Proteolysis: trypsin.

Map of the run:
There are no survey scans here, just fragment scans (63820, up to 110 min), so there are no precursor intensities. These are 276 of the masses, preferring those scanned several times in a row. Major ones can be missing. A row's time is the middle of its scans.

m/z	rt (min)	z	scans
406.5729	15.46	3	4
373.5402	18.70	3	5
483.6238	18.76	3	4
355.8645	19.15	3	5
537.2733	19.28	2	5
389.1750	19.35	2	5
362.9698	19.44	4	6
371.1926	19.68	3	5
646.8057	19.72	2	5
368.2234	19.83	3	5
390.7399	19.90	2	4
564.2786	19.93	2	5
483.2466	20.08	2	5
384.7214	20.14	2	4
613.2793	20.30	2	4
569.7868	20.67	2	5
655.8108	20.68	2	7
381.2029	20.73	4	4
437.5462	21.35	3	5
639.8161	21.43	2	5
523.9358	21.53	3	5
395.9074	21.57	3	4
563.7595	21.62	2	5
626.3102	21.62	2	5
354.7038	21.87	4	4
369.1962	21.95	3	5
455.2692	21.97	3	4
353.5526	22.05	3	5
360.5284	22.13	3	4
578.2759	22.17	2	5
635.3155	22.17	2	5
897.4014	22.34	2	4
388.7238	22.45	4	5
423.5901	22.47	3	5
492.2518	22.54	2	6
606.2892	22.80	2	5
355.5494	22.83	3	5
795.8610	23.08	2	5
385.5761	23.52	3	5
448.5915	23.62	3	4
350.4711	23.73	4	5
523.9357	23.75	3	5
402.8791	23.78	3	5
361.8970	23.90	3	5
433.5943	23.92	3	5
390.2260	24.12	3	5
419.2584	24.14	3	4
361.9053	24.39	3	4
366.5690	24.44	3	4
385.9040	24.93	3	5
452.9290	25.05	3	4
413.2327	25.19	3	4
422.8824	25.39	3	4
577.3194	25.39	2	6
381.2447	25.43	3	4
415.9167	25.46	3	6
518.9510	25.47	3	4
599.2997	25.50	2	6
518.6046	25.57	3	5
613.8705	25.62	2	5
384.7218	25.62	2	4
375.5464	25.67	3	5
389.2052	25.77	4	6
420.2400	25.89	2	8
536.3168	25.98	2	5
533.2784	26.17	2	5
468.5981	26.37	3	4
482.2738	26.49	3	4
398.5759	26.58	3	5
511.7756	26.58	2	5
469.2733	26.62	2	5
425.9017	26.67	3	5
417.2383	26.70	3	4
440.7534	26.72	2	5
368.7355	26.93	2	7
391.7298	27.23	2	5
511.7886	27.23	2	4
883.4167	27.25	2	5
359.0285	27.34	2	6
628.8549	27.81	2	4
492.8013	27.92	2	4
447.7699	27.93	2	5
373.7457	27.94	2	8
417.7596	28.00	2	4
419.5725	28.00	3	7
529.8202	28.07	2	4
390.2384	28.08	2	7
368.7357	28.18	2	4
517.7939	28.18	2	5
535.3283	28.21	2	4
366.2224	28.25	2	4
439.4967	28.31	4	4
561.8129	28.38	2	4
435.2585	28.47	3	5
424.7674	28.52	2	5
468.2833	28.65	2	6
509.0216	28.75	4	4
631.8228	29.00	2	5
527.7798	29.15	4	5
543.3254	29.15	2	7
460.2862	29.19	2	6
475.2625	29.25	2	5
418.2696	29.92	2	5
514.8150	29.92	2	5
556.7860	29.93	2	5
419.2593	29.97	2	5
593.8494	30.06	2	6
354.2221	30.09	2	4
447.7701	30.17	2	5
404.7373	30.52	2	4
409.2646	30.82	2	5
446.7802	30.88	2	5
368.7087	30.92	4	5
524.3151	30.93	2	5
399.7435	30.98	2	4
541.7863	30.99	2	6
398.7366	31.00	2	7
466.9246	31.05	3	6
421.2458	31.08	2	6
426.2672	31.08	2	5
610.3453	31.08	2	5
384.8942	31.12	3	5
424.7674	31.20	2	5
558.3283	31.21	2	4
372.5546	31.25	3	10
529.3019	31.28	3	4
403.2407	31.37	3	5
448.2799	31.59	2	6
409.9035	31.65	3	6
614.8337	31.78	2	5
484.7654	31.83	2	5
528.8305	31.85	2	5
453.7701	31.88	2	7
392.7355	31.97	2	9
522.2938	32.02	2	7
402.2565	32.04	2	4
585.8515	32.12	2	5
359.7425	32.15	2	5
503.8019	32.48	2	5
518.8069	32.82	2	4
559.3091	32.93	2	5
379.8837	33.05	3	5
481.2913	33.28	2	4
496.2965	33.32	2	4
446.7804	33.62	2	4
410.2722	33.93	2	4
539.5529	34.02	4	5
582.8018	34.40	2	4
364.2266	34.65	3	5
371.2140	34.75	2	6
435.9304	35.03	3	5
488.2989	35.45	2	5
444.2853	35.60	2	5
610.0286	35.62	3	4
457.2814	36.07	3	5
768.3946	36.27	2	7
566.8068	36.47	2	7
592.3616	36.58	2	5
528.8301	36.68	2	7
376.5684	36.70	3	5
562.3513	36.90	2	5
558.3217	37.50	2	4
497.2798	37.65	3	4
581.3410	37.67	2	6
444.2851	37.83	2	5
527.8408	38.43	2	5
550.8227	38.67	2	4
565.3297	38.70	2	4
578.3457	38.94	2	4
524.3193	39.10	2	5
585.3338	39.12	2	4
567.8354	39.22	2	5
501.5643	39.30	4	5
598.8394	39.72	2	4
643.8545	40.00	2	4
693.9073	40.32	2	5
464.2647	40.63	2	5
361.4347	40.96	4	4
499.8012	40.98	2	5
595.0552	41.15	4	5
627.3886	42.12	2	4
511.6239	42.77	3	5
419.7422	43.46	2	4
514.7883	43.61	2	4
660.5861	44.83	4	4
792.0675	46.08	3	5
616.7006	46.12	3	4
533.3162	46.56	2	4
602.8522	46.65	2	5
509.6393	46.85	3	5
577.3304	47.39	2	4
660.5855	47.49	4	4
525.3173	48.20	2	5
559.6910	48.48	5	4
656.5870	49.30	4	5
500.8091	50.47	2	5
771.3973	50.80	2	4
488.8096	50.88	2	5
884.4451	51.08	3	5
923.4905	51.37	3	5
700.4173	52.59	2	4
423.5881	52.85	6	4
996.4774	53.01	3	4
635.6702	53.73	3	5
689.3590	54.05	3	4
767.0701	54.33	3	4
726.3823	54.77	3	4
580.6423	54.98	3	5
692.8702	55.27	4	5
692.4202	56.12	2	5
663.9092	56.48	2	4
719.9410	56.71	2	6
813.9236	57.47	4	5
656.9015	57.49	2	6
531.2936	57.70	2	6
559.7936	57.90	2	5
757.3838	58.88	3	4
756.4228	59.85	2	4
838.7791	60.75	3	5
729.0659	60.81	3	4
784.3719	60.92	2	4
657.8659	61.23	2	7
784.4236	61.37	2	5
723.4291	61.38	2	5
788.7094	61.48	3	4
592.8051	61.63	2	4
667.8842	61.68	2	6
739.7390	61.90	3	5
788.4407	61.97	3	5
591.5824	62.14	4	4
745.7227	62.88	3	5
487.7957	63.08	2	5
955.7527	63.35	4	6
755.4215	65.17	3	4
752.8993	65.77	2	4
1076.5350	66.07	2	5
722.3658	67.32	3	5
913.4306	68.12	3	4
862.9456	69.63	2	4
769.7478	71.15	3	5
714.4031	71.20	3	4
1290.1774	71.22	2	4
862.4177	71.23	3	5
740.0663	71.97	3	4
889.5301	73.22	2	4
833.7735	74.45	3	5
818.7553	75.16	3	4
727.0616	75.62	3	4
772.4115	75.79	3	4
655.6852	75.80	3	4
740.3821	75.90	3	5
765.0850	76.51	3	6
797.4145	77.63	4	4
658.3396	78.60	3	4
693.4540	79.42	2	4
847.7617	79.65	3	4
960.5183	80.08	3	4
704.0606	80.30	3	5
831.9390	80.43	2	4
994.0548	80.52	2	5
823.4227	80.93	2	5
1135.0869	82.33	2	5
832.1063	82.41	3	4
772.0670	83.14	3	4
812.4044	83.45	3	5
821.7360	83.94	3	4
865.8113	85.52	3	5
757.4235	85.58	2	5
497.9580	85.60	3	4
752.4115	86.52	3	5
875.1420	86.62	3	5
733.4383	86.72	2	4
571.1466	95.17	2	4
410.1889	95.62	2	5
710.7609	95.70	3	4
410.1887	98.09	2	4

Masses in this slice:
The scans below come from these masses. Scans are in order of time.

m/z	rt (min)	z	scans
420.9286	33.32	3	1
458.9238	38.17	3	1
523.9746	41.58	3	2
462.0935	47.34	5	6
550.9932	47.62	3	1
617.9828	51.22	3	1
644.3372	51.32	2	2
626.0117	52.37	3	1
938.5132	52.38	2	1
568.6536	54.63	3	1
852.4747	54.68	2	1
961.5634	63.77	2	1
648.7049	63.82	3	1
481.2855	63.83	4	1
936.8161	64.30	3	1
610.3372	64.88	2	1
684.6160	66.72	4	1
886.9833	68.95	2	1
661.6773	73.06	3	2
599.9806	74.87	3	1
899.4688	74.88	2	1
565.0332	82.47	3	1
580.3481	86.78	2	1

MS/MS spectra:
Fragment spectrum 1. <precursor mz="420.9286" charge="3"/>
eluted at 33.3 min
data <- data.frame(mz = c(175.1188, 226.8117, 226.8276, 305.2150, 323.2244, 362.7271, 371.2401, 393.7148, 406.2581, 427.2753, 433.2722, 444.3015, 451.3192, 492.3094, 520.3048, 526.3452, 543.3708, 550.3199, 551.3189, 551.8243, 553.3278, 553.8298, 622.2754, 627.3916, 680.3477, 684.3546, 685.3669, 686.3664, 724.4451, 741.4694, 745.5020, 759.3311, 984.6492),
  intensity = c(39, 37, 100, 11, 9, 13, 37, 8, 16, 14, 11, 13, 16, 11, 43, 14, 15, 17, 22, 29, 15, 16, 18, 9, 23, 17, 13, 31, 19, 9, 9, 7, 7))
Leading candidate: (tmtpro)-TNPTVIRR
Conf.: probable, 90%
Could also be: n/a
Peak assignments: 520.3048 b(2), 175.1188 y(1), 371.2401 y(6)(2+), 724.4451 y(6)-17, 406.2581 b(1), 543.3708 y(4), 427.2753 y(3)-17, 526.3452 y(4)-17, 444.3015 y(3), 362.7271 y(6)-17(2+), 305.2150 intact tag, 492.3094 a(2), 741.4694 y(6), 627.3916 y(5)-17

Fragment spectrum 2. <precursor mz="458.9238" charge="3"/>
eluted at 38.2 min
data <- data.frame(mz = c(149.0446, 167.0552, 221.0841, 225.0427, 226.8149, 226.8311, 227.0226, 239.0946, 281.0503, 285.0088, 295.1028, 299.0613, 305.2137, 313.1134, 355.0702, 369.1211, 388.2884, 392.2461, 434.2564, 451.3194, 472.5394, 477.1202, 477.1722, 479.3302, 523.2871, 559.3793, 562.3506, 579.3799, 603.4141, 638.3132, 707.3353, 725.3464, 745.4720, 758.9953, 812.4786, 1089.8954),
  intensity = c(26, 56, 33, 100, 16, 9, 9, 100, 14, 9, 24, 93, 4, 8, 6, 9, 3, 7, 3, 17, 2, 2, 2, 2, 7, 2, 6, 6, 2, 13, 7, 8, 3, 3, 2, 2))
Leading candidate: (tmtpro)-SMDSAQK(tmtpro)
Conf.: probable, 90%
Could also be: n/a
Peak assignments: 451.3194 y(1), 638.3132 b(3), 725.3464 b(4), 523.2871 b(2), 707.3353 b(4)-18, 392.2461 b(1), 579.3799 y(2), 562.3506 y(2)-17, 305.2137 intact tag

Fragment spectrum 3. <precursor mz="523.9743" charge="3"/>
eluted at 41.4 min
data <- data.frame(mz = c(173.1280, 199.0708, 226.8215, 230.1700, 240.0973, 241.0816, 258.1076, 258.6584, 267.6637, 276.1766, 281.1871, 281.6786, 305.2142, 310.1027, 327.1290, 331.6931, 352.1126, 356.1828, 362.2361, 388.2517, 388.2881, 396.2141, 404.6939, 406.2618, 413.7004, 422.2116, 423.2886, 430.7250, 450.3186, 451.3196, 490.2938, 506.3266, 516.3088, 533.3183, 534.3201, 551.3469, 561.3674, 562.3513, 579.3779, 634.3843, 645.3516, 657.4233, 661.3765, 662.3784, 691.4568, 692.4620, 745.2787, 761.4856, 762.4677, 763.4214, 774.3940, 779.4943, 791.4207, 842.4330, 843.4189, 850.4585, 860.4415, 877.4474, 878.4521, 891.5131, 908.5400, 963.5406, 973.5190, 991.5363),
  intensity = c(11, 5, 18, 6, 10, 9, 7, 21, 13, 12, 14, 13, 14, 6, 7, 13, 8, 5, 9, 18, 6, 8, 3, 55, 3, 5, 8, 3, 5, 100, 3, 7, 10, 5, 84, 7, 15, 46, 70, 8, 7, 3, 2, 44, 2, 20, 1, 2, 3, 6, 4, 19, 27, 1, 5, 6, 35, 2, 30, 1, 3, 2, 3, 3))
Leading candidate: (tmtpro)-TQQESLQK(tmtpro)
Conf.: confident, 99%
Could also be: n/a
Peak assignments: 451.3196 y(1), 534.3201 b(2), 579.3779 y(2), 406.2618 b(1), 562.3513 y(2)-17, 662.3784 b(3), 860.4415 b(5)-18, 878.4521 b(5), 791.4207 b(4), 692.4620 y(3), 779.4943 y(4), 561.3674 y(2)-18, 305.2142 intact tag, 281.6786 y(2)-17(2+), 240.0973 internal QE-18, 516.3088 b(2)-18, 634.3843 a(3), 258.1076 internal QE, 506.3266 a(2), 645.3516 b(3)-17, 850.4585 a(5), 763.4214 a(4), 774.3940 b(4)-17, 762.4677 y(4)-17, 908.5400 y(5), 973.5190 b(6)-18, 991.5363 b(6), 963.5406 a(6), 761.4856 y(4)-18, 891.5131 y(5)-17

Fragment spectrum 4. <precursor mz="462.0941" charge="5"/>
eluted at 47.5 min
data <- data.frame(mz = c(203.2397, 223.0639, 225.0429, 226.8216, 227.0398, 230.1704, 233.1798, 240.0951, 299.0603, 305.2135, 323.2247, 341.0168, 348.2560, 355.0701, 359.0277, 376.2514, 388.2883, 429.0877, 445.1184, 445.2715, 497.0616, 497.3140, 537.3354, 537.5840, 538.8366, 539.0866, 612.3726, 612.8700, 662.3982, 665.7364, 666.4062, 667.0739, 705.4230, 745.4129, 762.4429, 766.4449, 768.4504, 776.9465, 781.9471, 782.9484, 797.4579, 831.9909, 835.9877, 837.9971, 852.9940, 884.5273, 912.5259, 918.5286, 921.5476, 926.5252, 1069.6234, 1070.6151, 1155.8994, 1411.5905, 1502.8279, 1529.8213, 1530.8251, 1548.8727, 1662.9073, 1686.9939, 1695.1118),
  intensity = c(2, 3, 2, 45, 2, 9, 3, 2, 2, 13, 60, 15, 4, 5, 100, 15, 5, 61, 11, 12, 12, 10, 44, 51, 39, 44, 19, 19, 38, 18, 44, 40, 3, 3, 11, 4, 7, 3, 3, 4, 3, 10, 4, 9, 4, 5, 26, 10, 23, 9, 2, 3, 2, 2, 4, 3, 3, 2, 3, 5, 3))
Leading candidate: no peptide assigned

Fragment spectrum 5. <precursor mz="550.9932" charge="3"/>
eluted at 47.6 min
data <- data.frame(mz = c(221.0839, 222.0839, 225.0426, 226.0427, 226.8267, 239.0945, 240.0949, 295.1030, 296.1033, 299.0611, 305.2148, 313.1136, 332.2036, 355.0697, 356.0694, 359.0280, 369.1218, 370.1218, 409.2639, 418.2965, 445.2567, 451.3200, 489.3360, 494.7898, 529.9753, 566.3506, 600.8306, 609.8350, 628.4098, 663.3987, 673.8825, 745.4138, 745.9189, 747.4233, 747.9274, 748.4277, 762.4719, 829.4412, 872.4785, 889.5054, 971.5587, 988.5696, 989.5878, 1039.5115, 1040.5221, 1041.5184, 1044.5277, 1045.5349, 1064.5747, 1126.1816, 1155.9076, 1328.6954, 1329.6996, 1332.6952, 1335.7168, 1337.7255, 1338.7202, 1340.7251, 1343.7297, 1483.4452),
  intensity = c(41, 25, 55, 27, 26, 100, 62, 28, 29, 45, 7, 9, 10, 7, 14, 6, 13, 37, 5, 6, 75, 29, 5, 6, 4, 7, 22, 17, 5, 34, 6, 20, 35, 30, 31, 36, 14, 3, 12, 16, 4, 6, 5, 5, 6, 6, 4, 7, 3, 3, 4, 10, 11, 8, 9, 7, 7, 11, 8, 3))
Leading candidate: (tmtpro)-LAREDVPDK(tmtpro)
Conf.: confident, 99%
Could also be: n/a
Peak assignments: 445.2567 b(5)(2+), 663.3987 y(3), 451.3200 y(1), 600.8306 b(8)(2+), 889.5054 b(5), 762.4719 y(4), 872.4785 b(5)-17, 332.2036 y(3)(2+), 305.2148 intact tag, 566.3506 y(2), 988.5696 b(6), 494.7898 b(6)(2+), 418.2965 b(1), 489.3360 b(2), 628.4098 b(3)-17

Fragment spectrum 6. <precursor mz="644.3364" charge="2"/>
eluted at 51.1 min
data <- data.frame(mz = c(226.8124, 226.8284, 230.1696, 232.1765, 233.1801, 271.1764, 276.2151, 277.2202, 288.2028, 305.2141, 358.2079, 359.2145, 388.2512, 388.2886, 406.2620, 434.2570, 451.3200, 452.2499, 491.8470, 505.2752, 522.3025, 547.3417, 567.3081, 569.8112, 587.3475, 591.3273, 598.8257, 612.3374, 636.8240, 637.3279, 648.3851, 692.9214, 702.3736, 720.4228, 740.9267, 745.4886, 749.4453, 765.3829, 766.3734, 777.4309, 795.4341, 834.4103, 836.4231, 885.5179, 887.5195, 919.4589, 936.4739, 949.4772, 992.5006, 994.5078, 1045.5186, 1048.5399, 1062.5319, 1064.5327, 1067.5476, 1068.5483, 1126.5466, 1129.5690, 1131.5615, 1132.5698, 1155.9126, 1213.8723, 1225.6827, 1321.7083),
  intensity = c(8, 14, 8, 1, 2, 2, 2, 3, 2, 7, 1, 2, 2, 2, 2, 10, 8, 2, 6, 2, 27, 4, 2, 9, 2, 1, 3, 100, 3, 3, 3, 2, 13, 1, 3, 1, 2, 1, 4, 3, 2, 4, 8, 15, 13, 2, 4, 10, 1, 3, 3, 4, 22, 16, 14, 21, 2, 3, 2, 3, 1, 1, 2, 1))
Leading candidate: (tmtpro)-M(ox)AQDFSLR
Conf.: probable, 90%
Could also be: n/a
Peak assignments: 612.3374 prec-64(2+), 522.3025 y(4), 702.3736 b(4)-64, 836.4231 y(7), 305.2141 intact tag, 766.3734 b(4), 936.4739 b(6)-64, 637.3279 y(5), 271.1764 y(2)-17, 505.2752 b(2)-18, 452.2499 b(1), 587.3475 b(3)-64, 288.2028 y(2), 358.2079 y(3)-17, 765.3829 y(6)
Likely co-fragmented peptide: (tmtpro)-ELTEGDVK(tmtpro)K(tmtpro) [z=3] - 451.3200 y(1), 547.3417 b(2), 648.3851 b(3), 777.4309 b(4), 949.4772 b(6), 1048.5399 b(7)

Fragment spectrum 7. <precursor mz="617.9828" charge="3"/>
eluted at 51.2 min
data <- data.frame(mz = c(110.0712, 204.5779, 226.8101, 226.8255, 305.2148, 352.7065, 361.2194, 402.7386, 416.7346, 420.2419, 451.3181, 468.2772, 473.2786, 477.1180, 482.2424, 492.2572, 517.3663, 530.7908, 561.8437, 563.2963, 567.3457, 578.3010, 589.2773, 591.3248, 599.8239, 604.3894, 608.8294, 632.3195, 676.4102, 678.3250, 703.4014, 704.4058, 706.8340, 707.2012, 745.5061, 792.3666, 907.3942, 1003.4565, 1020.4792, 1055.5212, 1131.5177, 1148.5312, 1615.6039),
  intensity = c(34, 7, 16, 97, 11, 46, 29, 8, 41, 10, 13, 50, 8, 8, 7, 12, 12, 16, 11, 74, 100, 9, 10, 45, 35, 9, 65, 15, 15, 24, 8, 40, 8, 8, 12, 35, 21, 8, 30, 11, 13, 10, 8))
Leading candidate: (tmtpro)-YVHQLDNN(deam)ASVMR
Conf.: confident, 99%
Could also be: n/a
Peak assignments: 567.3457 b(2), 563.2963 y(5), 468.2772 b(1), 352.7065 b(3)(2+), 416.7346 b(4)(2+), 704.4058 b(3), 792.3666 y(7), 110.0712 imm. H, 1020.4792 y(9), 678.3250 y(6), 907.3942 y(8), 530.7908 b(6)(2+), 676.4102 a(3), 1131.5177 y(10)-17, 492.2572 y(4), 305.2148 intact tag, 1148.5312 y(10), 473.2786 b(5)(2+), 1003.4565 y(9)-17

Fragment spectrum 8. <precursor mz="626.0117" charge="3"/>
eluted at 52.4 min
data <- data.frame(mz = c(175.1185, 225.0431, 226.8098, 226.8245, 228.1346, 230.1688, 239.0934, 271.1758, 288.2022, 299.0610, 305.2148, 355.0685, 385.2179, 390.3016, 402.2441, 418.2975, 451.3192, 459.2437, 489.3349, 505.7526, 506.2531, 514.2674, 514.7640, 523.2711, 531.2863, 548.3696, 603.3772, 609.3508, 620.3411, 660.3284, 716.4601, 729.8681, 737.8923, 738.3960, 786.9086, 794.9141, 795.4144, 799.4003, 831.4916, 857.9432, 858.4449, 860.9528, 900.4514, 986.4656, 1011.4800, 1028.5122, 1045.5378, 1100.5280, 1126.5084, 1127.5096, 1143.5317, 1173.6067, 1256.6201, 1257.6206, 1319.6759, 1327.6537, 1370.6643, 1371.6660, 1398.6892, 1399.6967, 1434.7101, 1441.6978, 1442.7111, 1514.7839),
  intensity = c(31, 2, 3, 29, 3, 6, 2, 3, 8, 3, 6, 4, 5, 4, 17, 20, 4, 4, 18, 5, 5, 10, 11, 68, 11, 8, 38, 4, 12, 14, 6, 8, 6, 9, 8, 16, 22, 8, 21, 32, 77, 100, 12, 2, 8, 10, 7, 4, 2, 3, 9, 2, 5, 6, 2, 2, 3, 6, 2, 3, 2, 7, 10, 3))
Leading candidate: (tmtpro)-LANLDQTREENLR
Conf.: confident, 99%
Could also be: n/a
Peak assignments: 523.2711 y(8)(2+), 603.3772 b(3), 175.1185 y(1), 795.4144 b(11)(2+) isotope, 831.4916 b(5), 418.2975 b(1), 489.3349 b(2), 402.2441 y(3), 794.9141 b(11)(2+), 660.3284 y(5), 620.3411 prec-17(3+), 900.4514 y(7)-17, 531.2863 y(4), 1028.5122 y(8)-17, 1442.7111 y(12)-17 isotope, 738.3960 b(10)(2+) isotope, 1143.5317 y(9)-17, 729.8681 y(12)(2+), 799.4003 y(6)-17, 288.2022 y(2), 1045.5378 y(8), 1441.6978 y(12)-17, 737.8923 b(10)(2+), 716.4601 b(4), 1257.6206 y(10)-17 isotope, 305.2148 intact tag, 1256.6201 y(10)-17, 385.2179 y(3)-17, 390.3016 a(1), 459.2437 y(7)(2+), 271.1758 y(2)-17, 1370.6643 y(11)-17, 228.1346 internal NL

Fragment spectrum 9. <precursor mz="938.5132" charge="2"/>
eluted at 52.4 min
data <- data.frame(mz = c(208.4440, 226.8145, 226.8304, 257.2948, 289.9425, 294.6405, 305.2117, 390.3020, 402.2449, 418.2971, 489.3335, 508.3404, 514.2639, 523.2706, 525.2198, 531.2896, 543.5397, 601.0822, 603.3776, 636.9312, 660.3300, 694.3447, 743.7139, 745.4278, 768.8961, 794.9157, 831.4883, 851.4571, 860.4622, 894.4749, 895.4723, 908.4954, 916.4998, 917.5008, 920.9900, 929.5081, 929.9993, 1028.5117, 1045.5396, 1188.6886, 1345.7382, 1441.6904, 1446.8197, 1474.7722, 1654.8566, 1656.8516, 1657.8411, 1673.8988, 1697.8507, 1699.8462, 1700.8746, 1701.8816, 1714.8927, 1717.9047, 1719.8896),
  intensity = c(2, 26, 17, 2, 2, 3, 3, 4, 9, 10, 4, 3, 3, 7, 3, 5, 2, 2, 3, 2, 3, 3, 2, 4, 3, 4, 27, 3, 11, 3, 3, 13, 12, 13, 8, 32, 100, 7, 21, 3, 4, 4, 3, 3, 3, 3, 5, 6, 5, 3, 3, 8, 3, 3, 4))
Same neutral mass as scan 8, in a different charge state and at about the same time. The peaks in common include scan 8's b(3), b(5), b(11)(2+), y(3), y(4), y(5), y(8) and y(8)(2+).
Leading candidate: (tmtpro)-LANLDQTREENLR
Conf.: confident, 99%
Could also be: n/a
Peak assignments: 929.9993 prec-17(2+), 929.5081 prec-18(2+), 831.4883 b(5), 1045.5396 y(8), 418.2971 b(1), 402.2449 y(3), 523.2706 y(8)(2+), 1028.5117 y(8)-17, 531.2896 y(4), 390.3020 a(1), 1345.7382 b(9), 1441.6904 y(12)-17, 794.9157 b(11)(2+), 489.3335 b(2), 1474.7722 b(10), 694.3447 y(11)(2+), 660.3300 y(5), 851.4571 b(12)(2+), 603.3776 b(3), 514.2639 y(4)-17, 305.2117 intact tag

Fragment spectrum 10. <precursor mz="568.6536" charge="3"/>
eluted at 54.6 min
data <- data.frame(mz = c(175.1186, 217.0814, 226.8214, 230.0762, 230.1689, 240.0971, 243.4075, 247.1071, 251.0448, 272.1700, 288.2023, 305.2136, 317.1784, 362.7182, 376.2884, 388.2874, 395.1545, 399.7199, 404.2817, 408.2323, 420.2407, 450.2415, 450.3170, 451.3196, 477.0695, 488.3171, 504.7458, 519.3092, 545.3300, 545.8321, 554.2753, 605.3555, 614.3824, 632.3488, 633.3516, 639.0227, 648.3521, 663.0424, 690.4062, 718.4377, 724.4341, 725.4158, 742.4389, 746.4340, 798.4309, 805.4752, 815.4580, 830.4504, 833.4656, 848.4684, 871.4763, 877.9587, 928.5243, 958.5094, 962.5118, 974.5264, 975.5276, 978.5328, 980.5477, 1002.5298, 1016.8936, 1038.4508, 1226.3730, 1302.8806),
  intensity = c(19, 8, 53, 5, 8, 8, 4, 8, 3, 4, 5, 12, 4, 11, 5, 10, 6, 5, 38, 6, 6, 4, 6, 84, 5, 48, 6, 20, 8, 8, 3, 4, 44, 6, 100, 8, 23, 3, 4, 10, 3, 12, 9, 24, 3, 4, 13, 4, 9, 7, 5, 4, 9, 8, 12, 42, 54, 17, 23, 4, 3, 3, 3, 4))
Leading candidate: (tmtpro)-VN(deam)NLSEQYK(tmtpro)
Conf.: probable, 95%
Could also be: n/a
Peak assignments: 633.3516 b(3), 451.3196 y(1), 614.3824 y(2), 404.2817 b(1), 746.4340 b(4), 519.3092 b(2), 815.4580 b(5)-18, 962.5118 b(6), 305.2136 intact tag, 725.4158 y(3)-17, 718.4377 a(4), 742.4389 y(3), 833.4656 b(5), 958.5094 y(5), 217.0814 internal SE, 230.0762 internal N(deam)N, 871.4763 y(4), 376.2884 a(1), 805.4752 a(5), 605.3555 a(3), 724.4341 y(3)-18

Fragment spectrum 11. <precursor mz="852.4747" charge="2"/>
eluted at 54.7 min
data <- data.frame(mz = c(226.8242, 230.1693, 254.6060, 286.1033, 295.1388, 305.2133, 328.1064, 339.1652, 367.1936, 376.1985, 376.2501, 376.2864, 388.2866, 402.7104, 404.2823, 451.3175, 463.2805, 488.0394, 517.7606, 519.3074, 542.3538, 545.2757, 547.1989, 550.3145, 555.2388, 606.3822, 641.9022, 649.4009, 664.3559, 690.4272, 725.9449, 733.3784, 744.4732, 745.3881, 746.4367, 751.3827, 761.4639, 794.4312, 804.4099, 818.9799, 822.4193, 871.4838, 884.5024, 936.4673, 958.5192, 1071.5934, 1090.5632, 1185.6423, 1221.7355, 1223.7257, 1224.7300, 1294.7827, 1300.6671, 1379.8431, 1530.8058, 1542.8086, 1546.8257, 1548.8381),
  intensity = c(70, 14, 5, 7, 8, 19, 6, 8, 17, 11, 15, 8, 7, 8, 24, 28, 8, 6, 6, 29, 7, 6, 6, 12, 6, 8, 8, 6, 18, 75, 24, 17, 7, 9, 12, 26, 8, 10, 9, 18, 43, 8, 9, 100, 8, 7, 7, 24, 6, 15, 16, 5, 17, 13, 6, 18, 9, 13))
The same neutral mass as scan 10, at another charge and at about the same time. The peaks in common include that scan's b(1), b(2), b(4), y(1), y(4) and y(5).
Leading candidate: (tmtpro)-VN(deam)NLSEQYK(tmtpro)
Conf.: confident, 99%
Could also be: n/a
Peak assignments: 519.3074 b(2), 451.3175 y(1), 1185.6423 y(7), 404.2823 b(1), 305.2133 intact tag, 1300.6671 y(8), 746.4367 b(4), 376.2864 a(1), 871.4838 y(4), 958.5192 y(5), 1071.5934 y(6), 1090.5632 b(7)

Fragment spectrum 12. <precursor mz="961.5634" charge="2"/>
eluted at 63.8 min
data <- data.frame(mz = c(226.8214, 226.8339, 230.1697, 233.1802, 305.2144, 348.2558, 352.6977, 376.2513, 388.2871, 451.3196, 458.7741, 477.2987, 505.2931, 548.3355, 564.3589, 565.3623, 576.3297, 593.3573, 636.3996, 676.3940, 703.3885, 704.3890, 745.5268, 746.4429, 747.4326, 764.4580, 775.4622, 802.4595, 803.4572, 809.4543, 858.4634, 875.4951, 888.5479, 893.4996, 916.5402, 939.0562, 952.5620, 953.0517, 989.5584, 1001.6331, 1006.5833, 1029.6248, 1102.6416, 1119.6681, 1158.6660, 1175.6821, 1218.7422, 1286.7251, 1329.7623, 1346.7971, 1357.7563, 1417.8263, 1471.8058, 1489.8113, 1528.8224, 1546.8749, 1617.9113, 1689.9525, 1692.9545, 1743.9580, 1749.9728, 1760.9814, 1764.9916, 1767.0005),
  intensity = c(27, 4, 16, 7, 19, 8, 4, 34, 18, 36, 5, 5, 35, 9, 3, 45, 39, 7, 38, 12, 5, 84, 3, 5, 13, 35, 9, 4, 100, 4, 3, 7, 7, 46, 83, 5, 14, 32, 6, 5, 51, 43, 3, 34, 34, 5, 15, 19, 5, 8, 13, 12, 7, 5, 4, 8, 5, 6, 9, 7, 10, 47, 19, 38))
Leading candidate: (tmtpro)-AEAQVIIEQANK(tmtpro)
Conf.: confident, 99%
Could also be: n/a
Peak assignments: 803.4572 b(5), 704.3890 b(4), 916.5402 b(6), 1006.5833 y(6), 893.4996 y(5), 565.3623 y(2), 1029.6248 b(7), 576.3297 b(3), 636.3996 y(3), 451.3196 y(1), 505.2931 b(2), 764.4580 y(4), 1158.6660 b(8), 1119.6681 y(7), 376.2513 b(1), 953.0517 prec-17(2+), 305.2144 intact tag, 1286.7251 b(9), 1218.7422 y(8), 952.5620 prec-18(2+), 1357.7563 b(10), 747.4326 y(4)-17, 676.3940 a(4), 1417.8263 y(10), 548.3355 a(3), 775.4622 a(5), 348.2558 a(1), 1546.8749 y(11), 1346.7971 y(9), 875.4951 y(5)-18, 1471.8058 b(11), 888.5479 a(6), 989.5584 y(6)-17, 746.4429 y(4)-18, 1329.7623 y(9)-17, 1001.6331 a(7), 477.2987 a(2), 1102.6416 y(7)-17

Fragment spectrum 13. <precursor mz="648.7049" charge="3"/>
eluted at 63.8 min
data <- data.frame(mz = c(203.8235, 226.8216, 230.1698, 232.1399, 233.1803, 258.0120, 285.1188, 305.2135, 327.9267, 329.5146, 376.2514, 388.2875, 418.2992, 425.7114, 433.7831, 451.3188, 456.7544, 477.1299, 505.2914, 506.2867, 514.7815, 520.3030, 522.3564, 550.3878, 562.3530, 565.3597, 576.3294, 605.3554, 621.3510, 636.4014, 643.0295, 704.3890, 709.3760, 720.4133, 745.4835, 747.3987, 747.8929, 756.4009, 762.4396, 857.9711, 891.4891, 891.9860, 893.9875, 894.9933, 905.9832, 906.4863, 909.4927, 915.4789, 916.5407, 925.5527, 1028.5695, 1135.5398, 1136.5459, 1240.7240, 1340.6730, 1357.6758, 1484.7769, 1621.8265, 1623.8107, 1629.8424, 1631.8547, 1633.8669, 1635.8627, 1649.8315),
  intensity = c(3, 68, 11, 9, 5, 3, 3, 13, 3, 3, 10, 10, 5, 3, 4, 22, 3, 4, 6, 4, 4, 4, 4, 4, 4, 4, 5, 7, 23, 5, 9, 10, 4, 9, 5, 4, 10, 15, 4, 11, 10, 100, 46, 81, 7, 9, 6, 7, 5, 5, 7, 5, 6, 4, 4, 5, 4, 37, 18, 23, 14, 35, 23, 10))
Leading candidate: (tmtpro)-AEAQVIIEQANK(tmtpro) with a sodium ion in place of a proton (+21.982 Da); the site is not settled
Conf.: possible, 40%
Could also be: none of these, possible, 60%
Peak assignments: 451.3188 y(1), 305.2135 intact tag, 704.3890 b(4), 376.2514 b(1), 720.4133 y(10)(2+), 643.0295 prec-17(3+), 915.4789 y(5), 1028.5695 y(6), 505.2914 b(2), 576.3294 b(3), 916.5407 b(6), 636.4014 y(3), 1240.7240 y(8), 565.3597 y(2), 514.7815 y(6)(2+)

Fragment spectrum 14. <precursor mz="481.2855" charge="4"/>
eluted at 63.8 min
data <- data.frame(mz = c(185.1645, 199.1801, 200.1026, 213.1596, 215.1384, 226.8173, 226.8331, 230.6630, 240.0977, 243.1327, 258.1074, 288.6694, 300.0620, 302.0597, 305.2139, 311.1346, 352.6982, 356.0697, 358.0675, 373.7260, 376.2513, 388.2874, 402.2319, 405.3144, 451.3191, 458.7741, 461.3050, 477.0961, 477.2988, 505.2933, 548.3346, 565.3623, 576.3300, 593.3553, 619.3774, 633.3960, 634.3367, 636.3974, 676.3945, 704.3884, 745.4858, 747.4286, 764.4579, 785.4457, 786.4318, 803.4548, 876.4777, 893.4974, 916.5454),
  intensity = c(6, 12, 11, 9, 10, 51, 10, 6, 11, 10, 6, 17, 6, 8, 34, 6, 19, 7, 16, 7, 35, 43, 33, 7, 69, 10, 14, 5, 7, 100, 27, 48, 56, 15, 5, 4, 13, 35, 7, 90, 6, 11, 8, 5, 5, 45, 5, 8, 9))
The same neutral mass as scan 12, at another charge and at about the same time. Recurring here: that scan's b(4), b(5), b(6), y(1), y(2), y(3), y(4) and y(5).
Leading candidate: (tmtpro)-AEAQVIIEQANK(tmtpro)
Conf.: confident, 99%
Could also be: n/a
Peak assignments: 505.2933 b(2), 704.3884 b(4), 451.3191 y(1), 576.3300 b(3), 565.3623 y(2), 803.4548 b(5), 376.2513 b(1), 636.3974 y(3), 305.2139 intact tag, 548.3346 a(3), 200.1026 internal AQ, 747.4286 y(4)-17, 240.0977 internal EQ-18, 215.1384 internal IE-28, 243.1327 internal IE, 213.1596 internal VI, 916.5454 b(6), 764.4579 y(4), 893.4974 y(5), 477.2988 a(2), 676.3945 a(4), 185.1645 internal VI-28, 258.1074 internal EQ, 786.4318 b(5)-17, 619.3774 y(3)-17, 876.4777 y(5)-17, 785.4457 b(5)-18

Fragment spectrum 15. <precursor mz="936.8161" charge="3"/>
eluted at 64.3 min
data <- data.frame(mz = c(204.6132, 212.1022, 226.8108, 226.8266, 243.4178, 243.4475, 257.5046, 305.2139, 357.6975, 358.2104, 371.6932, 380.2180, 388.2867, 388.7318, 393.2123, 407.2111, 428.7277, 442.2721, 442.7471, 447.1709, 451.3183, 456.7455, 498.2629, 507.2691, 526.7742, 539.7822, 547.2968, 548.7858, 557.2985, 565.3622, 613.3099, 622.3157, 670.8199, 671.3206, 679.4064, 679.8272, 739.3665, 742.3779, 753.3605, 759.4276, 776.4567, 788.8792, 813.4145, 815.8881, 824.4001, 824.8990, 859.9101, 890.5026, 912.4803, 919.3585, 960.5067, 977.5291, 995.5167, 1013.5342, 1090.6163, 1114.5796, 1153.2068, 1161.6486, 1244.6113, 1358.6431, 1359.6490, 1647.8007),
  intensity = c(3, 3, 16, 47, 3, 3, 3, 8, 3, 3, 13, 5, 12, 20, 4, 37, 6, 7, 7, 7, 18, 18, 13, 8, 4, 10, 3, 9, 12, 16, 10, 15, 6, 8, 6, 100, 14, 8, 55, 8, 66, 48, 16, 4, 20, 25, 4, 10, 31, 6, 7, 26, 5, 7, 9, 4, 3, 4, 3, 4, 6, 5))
Leading candidate: (tmtpro)-HDGQAVTTEDFAAAISNPNNK(tmtpro)
Conf.: confident, 99%
Could also be: n/a
Peak assignments: 679.8272 b(10)(2+), 776.4567 y(4), 753.3605 b(11)(2+), 788.8792 b(12)(2+), 407.2111 b(5)(2+), 912.4803 b(6), 977.5291 y(6), 824.8990 b(13)(2+) isotope, 388.7318 y(4)(2+), 824.4001 b(13)(2+), 456.7455 b(6)(2+), 451.3183 y(1), 813.4145 b(5), 565.3622 y(2), 622.3157 b(9)(2+), 498.2629 b(7)-18(2+), 371.6932 b(4)(2+), 557.2985 b(2), 890.5026 y(5), 613.3099 b(9)-18(2+), 1090.6163 y(7), 548.7858 b(8)-18(2+), 759.4276 y(4)-17, 507.2691 b(7)(2+), 742.3779 b(4), 305.2139 intact tag, 671.3206 b(10)-17(2+), 447.1709 internal TTED, 960.5067 y(6)-17, 1013.5342 b(7), 442.2721 b(1), 679.4064 y(3), 670.8199 b(10)-18(2+), 1359.6490 b(10) isotope, 380.2180 y(4)-17(2+), 995.5167 b(7)-18, 1647.8007 b(13), 1161.6486 y(8), 1358.6431 b(10), 815.8881 b(13)-17(2+), 859.9101 b(14)(2+), 1114.5796 b(8), 212.1022 internal NP

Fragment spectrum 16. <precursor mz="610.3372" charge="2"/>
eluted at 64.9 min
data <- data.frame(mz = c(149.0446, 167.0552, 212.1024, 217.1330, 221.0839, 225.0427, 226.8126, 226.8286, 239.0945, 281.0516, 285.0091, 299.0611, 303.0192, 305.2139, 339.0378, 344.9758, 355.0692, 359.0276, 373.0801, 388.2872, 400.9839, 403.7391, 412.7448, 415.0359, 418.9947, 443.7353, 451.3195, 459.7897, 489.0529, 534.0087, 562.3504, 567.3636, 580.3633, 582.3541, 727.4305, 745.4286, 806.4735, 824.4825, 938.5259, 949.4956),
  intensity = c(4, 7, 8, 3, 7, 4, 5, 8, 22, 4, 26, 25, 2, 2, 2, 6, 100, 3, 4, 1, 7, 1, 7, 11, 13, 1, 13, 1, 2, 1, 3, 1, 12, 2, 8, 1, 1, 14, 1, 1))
Leading candidate: (ac)-AAPNPFEK(tmtpro)
Conf.: confident, 99%
Could also be: n/a
Peak assignments: 824.4825 y(4), 451.3195 y(1), 580.3633 y(2), 727.4305 y(3), 412.7448 y(4)(2+), 562.3504 y(2)-18, 305.2139 intact tag, 806.4735 y(4)-18, 403.7391 y(4)-18(2+), 938.5259 y(5)

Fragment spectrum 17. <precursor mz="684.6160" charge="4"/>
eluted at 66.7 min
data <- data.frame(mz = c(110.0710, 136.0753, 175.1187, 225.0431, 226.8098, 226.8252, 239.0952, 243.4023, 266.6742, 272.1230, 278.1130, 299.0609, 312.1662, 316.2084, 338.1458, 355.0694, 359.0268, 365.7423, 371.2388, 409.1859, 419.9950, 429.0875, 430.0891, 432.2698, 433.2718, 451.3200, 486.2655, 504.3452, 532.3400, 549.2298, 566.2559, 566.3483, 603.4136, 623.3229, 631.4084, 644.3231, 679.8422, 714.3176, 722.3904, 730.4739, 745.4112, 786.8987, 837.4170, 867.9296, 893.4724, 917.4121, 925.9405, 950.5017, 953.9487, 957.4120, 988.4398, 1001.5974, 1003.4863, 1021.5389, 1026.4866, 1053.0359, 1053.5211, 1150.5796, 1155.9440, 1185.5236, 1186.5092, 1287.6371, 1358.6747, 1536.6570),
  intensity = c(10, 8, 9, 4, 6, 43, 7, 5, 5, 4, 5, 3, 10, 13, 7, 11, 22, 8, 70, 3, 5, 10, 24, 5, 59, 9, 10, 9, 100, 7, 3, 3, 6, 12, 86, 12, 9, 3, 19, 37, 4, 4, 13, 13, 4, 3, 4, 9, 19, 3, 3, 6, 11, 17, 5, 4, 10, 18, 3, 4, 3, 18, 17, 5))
Leading candidate: (tmtpro)-QVVVVGDYNVAHEAIDVHDPVR
Conf.: confident, 99%
Could also be: n/a
Peak assignments: 532.3400 b(2), 631.4084 b(3), 371.2388 y(3), 433.2718 b(1), 730.4739 b(4), 953.9487 y(17)(2+), 722.3904 y(6), 1150.5796 y(10), 1287.6371 y(11), 1021.5389 y(9), 1358.6747 y(12), 867.9296 y(15)(2+), 837.4170 y(7), 623.3229 y(5), 644.3231 y(11)(2+), 1003.4863 y(18)(2+), 312.1662 y(5)(2+), 110.0710 imm. H, 486.2655 y(4), 504.3452 a(2), 175.1187 y(1), 679.8422 y(12)(2+), 950.5017 y(8), 136.0753 imm. Y, 338.1458 internal AHE, 1001.5974 b(7), 603.4136 a(3), 278.1130 internal YN, 272.1230 internal VGD, 893.4724 b(14)(2+)

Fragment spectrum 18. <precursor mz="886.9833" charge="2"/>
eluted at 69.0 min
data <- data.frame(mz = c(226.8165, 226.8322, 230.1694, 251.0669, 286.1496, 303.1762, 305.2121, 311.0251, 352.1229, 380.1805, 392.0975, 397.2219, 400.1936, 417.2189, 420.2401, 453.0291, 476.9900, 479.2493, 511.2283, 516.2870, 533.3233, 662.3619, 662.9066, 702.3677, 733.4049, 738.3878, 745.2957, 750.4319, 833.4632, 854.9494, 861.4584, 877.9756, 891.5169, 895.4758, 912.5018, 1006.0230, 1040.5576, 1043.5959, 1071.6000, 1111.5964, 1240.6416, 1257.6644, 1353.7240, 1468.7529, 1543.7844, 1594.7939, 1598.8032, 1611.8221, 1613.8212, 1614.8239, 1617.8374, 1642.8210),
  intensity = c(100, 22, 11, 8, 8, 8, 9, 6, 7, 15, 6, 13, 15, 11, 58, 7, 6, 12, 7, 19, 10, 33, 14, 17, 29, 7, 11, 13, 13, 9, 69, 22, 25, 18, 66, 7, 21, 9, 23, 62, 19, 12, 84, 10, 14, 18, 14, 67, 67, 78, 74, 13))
Leading candidate: (tmtpro)-DLEAQPLWVNQR
Conf.: confident, 99%
Could also be: n/a
Peak assignments: 1353.7240 y(11), 861.4584 b(5), 912.5018 y(7), 1111.5964 y(9), 420.2401 b(1), 662.3619 b(3), 733.4049 b(4), 1071.6000 b(7), 877.9756 prec-18(2+), 1040.5576 y(8), 1240.6416 y(10), 516.2870 y(4), 895.4758 y(7)-17, 702.3677 y(5), 400.1936 y(3)-17, 833.4632 a(5), 397.2219 internal PLW, 1257.6644 b(8), 417.2189 y(3), 533.3233 b(2), 1043.5959 a(7), 305.2121 intact tag, 303.1762 y(2), 286.1496 y(2)-17, 738.3878 internal PLWVNQ

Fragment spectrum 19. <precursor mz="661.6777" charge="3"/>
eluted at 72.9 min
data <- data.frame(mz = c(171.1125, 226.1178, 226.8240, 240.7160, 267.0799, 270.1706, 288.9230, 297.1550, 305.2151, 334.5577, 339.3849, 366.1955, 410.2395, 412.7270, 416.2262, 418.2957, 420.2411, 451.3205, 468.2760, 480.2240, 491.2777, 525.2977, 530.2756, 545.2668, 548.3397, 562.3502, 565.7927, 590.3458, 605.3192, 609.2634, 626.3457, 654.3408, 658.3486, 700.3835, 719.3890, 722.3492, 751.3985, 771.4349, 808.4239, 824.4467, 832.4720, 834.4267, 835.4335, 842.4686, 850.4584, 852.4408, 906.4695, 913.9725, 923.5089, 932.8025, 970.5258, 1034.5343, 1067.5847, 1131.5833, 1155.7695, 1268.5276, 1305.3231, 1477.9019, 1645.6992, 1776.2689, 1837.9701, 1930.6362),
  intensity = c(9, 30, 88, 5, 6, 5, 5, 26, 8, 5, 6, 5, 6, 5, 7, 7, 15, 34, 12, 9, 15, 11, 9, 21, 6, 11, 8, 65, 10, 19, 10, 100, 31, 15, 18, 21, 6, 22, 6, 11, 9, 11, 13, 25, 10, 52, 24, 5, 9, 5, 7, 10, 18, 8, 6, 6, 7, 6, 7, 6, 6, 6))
Leading candidate: (tmtpro)-YGEPTPQALLESAM(ox)R
Conf.: confident, 99%
Could also be: n/a
Peak assignments: 654.3408 b(3), 852.4408 b(5), 658.3486 y(6)-64, 297.1550 internal PQA, 842.4686 y(8)-64, 906.4695 y(8), 771.4349 y(7)-64, 545.2668 y(5)-64, 722.3492 y(6), 609.2634 y(5), 1067.5847 y(10)-64, 835.4335 y(7), 468.2760 b(1), 824.4467 a(5), 834.4267 b(5)-18, 525.2977 b(2), 1034.5343 y(9), 626.3457 a(3), 480.2240 y(4), 305.2151 intact tag, 1131.5833 y(10), 416.2262 y(4)-64, 970.5258 y(9)-64, 751.3985 b(4), 410.2395 internal PQAL

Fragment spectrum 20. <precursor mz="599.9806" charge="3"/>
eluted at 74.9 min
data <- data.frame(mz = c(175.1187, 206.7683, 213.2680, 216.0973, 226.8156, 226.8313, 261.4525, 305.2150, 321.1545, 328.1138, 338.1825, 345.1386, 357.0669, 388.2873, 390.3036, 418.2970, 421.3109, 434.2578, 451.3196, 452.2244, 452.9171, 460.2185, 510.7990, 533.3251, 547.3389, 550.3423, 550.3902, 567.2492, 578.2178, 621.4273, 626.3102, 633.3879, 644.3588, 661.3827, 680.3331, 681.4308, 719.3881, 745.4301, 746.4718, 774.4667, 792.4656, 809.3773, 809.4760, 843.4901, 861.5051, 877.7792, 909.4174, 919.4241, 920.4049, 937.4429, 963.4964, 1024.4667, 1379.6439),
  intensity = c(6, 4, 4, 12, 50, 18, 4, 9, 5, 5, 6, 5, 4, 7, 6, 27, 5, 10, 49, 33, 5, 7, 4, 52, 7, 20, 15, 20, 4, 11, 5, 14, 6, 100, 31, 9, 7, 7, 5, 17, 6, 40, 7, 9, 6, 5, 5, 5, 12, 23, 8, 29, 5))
Leading candidate: (tmtpro)-IDQLSQELDNYR
Conf.: confident, 99%
Could also be: n/a
Peak assignments: 661.3827 b(3), 533.3251 b(2), 809.3773 y(6), 452.2244 y(3), 680.3331 y(5), 1024.4667 y(8), 418.2970 b(1), 937.4429 y(7), 567.2492 y(4), 774.4667 b(4), 633.3879 a(3), 216.0973 internal SQ, 920.4049 y(7)-17, 843.4901 b(5)-18, 305.2150 intact tag, 460.2185 y(7)-18(2+), 338.1825 y(2), 175.1187 y(1), 390.3036 a(1), 644.3588 b(3)-17, 861.5051 b(5), 919.4241 y(7)-18, 746.4718 a(4), 345.1386 internal SQE, 321.1545 y(2)-17

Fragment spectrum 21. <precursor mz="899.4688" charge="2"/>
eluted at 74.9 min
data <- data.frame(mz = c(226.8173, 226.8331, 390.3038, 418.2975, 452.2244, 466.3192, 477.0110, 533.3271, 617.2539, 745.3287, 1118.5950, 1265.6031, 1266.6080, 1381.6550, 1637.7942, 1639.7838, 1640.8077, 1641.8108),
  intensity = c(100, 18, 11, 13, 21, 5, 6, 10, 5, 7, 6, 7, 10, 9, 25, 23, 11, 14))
Same neutral mass as scan 20, at another charge and at about the same time. The peaks in common include that scan's b(1), b(2) and y(3).
Leading candidate: (tmtpro)-IDQLSQELDNYR
Conf.: probable, 90%
Could also be: n/a
Peak assignments: 452.2244 y(3), 418.2975 b(1), 390.3038 a(1), 533.3271 b(2), 1266.6080 y(10) isotope, 1265.6031 y(10), 1118.5950 b(7)

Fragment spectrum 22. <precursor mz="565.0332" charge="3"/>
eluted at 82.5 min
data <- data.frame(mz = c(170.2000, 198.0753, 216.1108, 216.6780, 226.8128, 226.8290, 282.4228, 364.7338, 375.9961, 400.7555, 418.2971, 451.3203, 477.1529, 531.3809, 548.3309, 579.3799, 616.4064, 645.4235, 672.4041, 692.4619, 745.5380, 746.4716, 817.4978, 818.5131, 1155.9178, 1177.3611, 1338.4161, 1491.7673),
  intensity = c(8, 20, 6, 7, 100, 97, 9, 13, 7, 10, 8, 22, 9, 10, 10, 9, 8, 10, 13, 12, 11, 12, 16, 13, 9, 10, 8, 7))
Leading candidate: (tmtpro)-ILNTALALQK(tmtpro)
Conf.: confident, 99%
Could also be: n/a
Peak assignments: 451.3203 y(1), 746.4716 b(4), 692.4619 y(3), 645.4235 b(3), 531.3809 b(2), 579.3799 y(2), 418.2971 b(1)

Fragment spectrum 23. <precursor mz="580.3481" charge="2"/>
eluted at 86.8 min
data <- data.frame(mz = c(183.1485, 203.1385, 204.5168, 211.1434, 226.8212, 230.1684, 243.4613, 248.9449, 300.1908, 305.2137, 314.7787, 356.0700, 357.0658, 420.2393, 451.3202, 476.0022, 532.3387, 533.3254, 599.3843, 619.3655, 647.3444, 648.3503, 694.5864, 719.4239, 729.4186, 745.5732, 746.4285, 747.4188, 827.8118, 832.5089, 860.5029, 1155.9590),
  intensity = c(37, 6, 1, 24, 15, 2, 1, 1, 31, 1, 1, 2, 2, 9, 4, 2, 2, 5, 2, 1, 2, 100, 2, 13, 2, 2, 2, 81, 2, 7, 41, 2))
Leading candidate: (tmtpro)-DLDVLPIA
Conf.: confident, 99%
Could also be: n/a
Peak assignments: 648.3503 b(3), 747.4188 b(4), 860.5029 b(5), 183.1485 internal LP-28, 300.1908 y(3), 211.1434 internal LP, 719.4239 a(4), 420.2393 b(1), 832.5089 a(5), 203.1385 y(2), 533.3254 b(2), 305.2137 intact tag

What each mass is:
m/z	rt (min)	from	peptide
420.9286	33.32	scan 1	(tmtpro)-TNPTVIRR
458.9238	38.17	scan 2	(tmtpro)-SMDSAQK(tmtpro)
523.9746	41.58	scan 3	(tmtpro)-TQQESLQK(tmtpro)
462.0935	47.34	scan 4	unassigned
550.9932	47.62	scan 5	(tmtpro)-LAREDVPDK(tmtpro)
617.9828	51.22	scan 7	(tmtpro)-YVHQLDNN(deam)ASVMR
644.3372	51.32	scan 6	(tmtpro)-M(ox)AQDFSLR
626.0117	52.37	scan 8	(tmtpro)-LANLDQTREENLR
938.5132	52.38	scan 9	(tmtpro)-LANLDQTREENLR
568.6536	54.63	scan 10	(tmtpro)-VN(deam)NLSEQYK(tmtpro)
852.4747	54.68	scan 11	(tmtpro)-VN(deam)NLSEQYK(tmtpro)
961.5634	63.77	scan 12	(tmtpro)-AEAQVIIEQANK(tmtpro)
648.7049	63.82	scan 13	(tmtpro)-AEAQVIIEQANK(tmtpro) with a sodium ion in place of a proton (+21.982 Da); the site is not settled (only a guess)
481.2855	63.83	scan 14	(tmtpro)-AEAQVIIEQANK(tmtpro)
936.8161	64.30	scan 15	(tmtpro)-HDGQAVTTEDFAAAISNPNNK(tmtpro)
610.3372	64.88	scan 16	(ac)-AAPNPFEK(tmtpro)
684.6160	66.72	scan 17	(tmtpro)-QVVVVGDYNVAHEAIDVHDPVR
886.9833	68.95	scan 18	(tmtpro)-DLEAQPLWVNQR
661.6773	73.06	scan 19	(tmtpro)-YGEPTPQALLESAM(ox)R
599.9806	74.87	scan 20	(tmtpro)-IDQLSQELDNYR
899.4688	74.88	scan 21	(tmtpro)-IDQLSQELDNYR
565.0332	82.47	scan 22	(tmtpro)-ILNTALALQK(tmtpro)
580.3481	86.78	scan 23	(tmtpro)-DLDVLPIA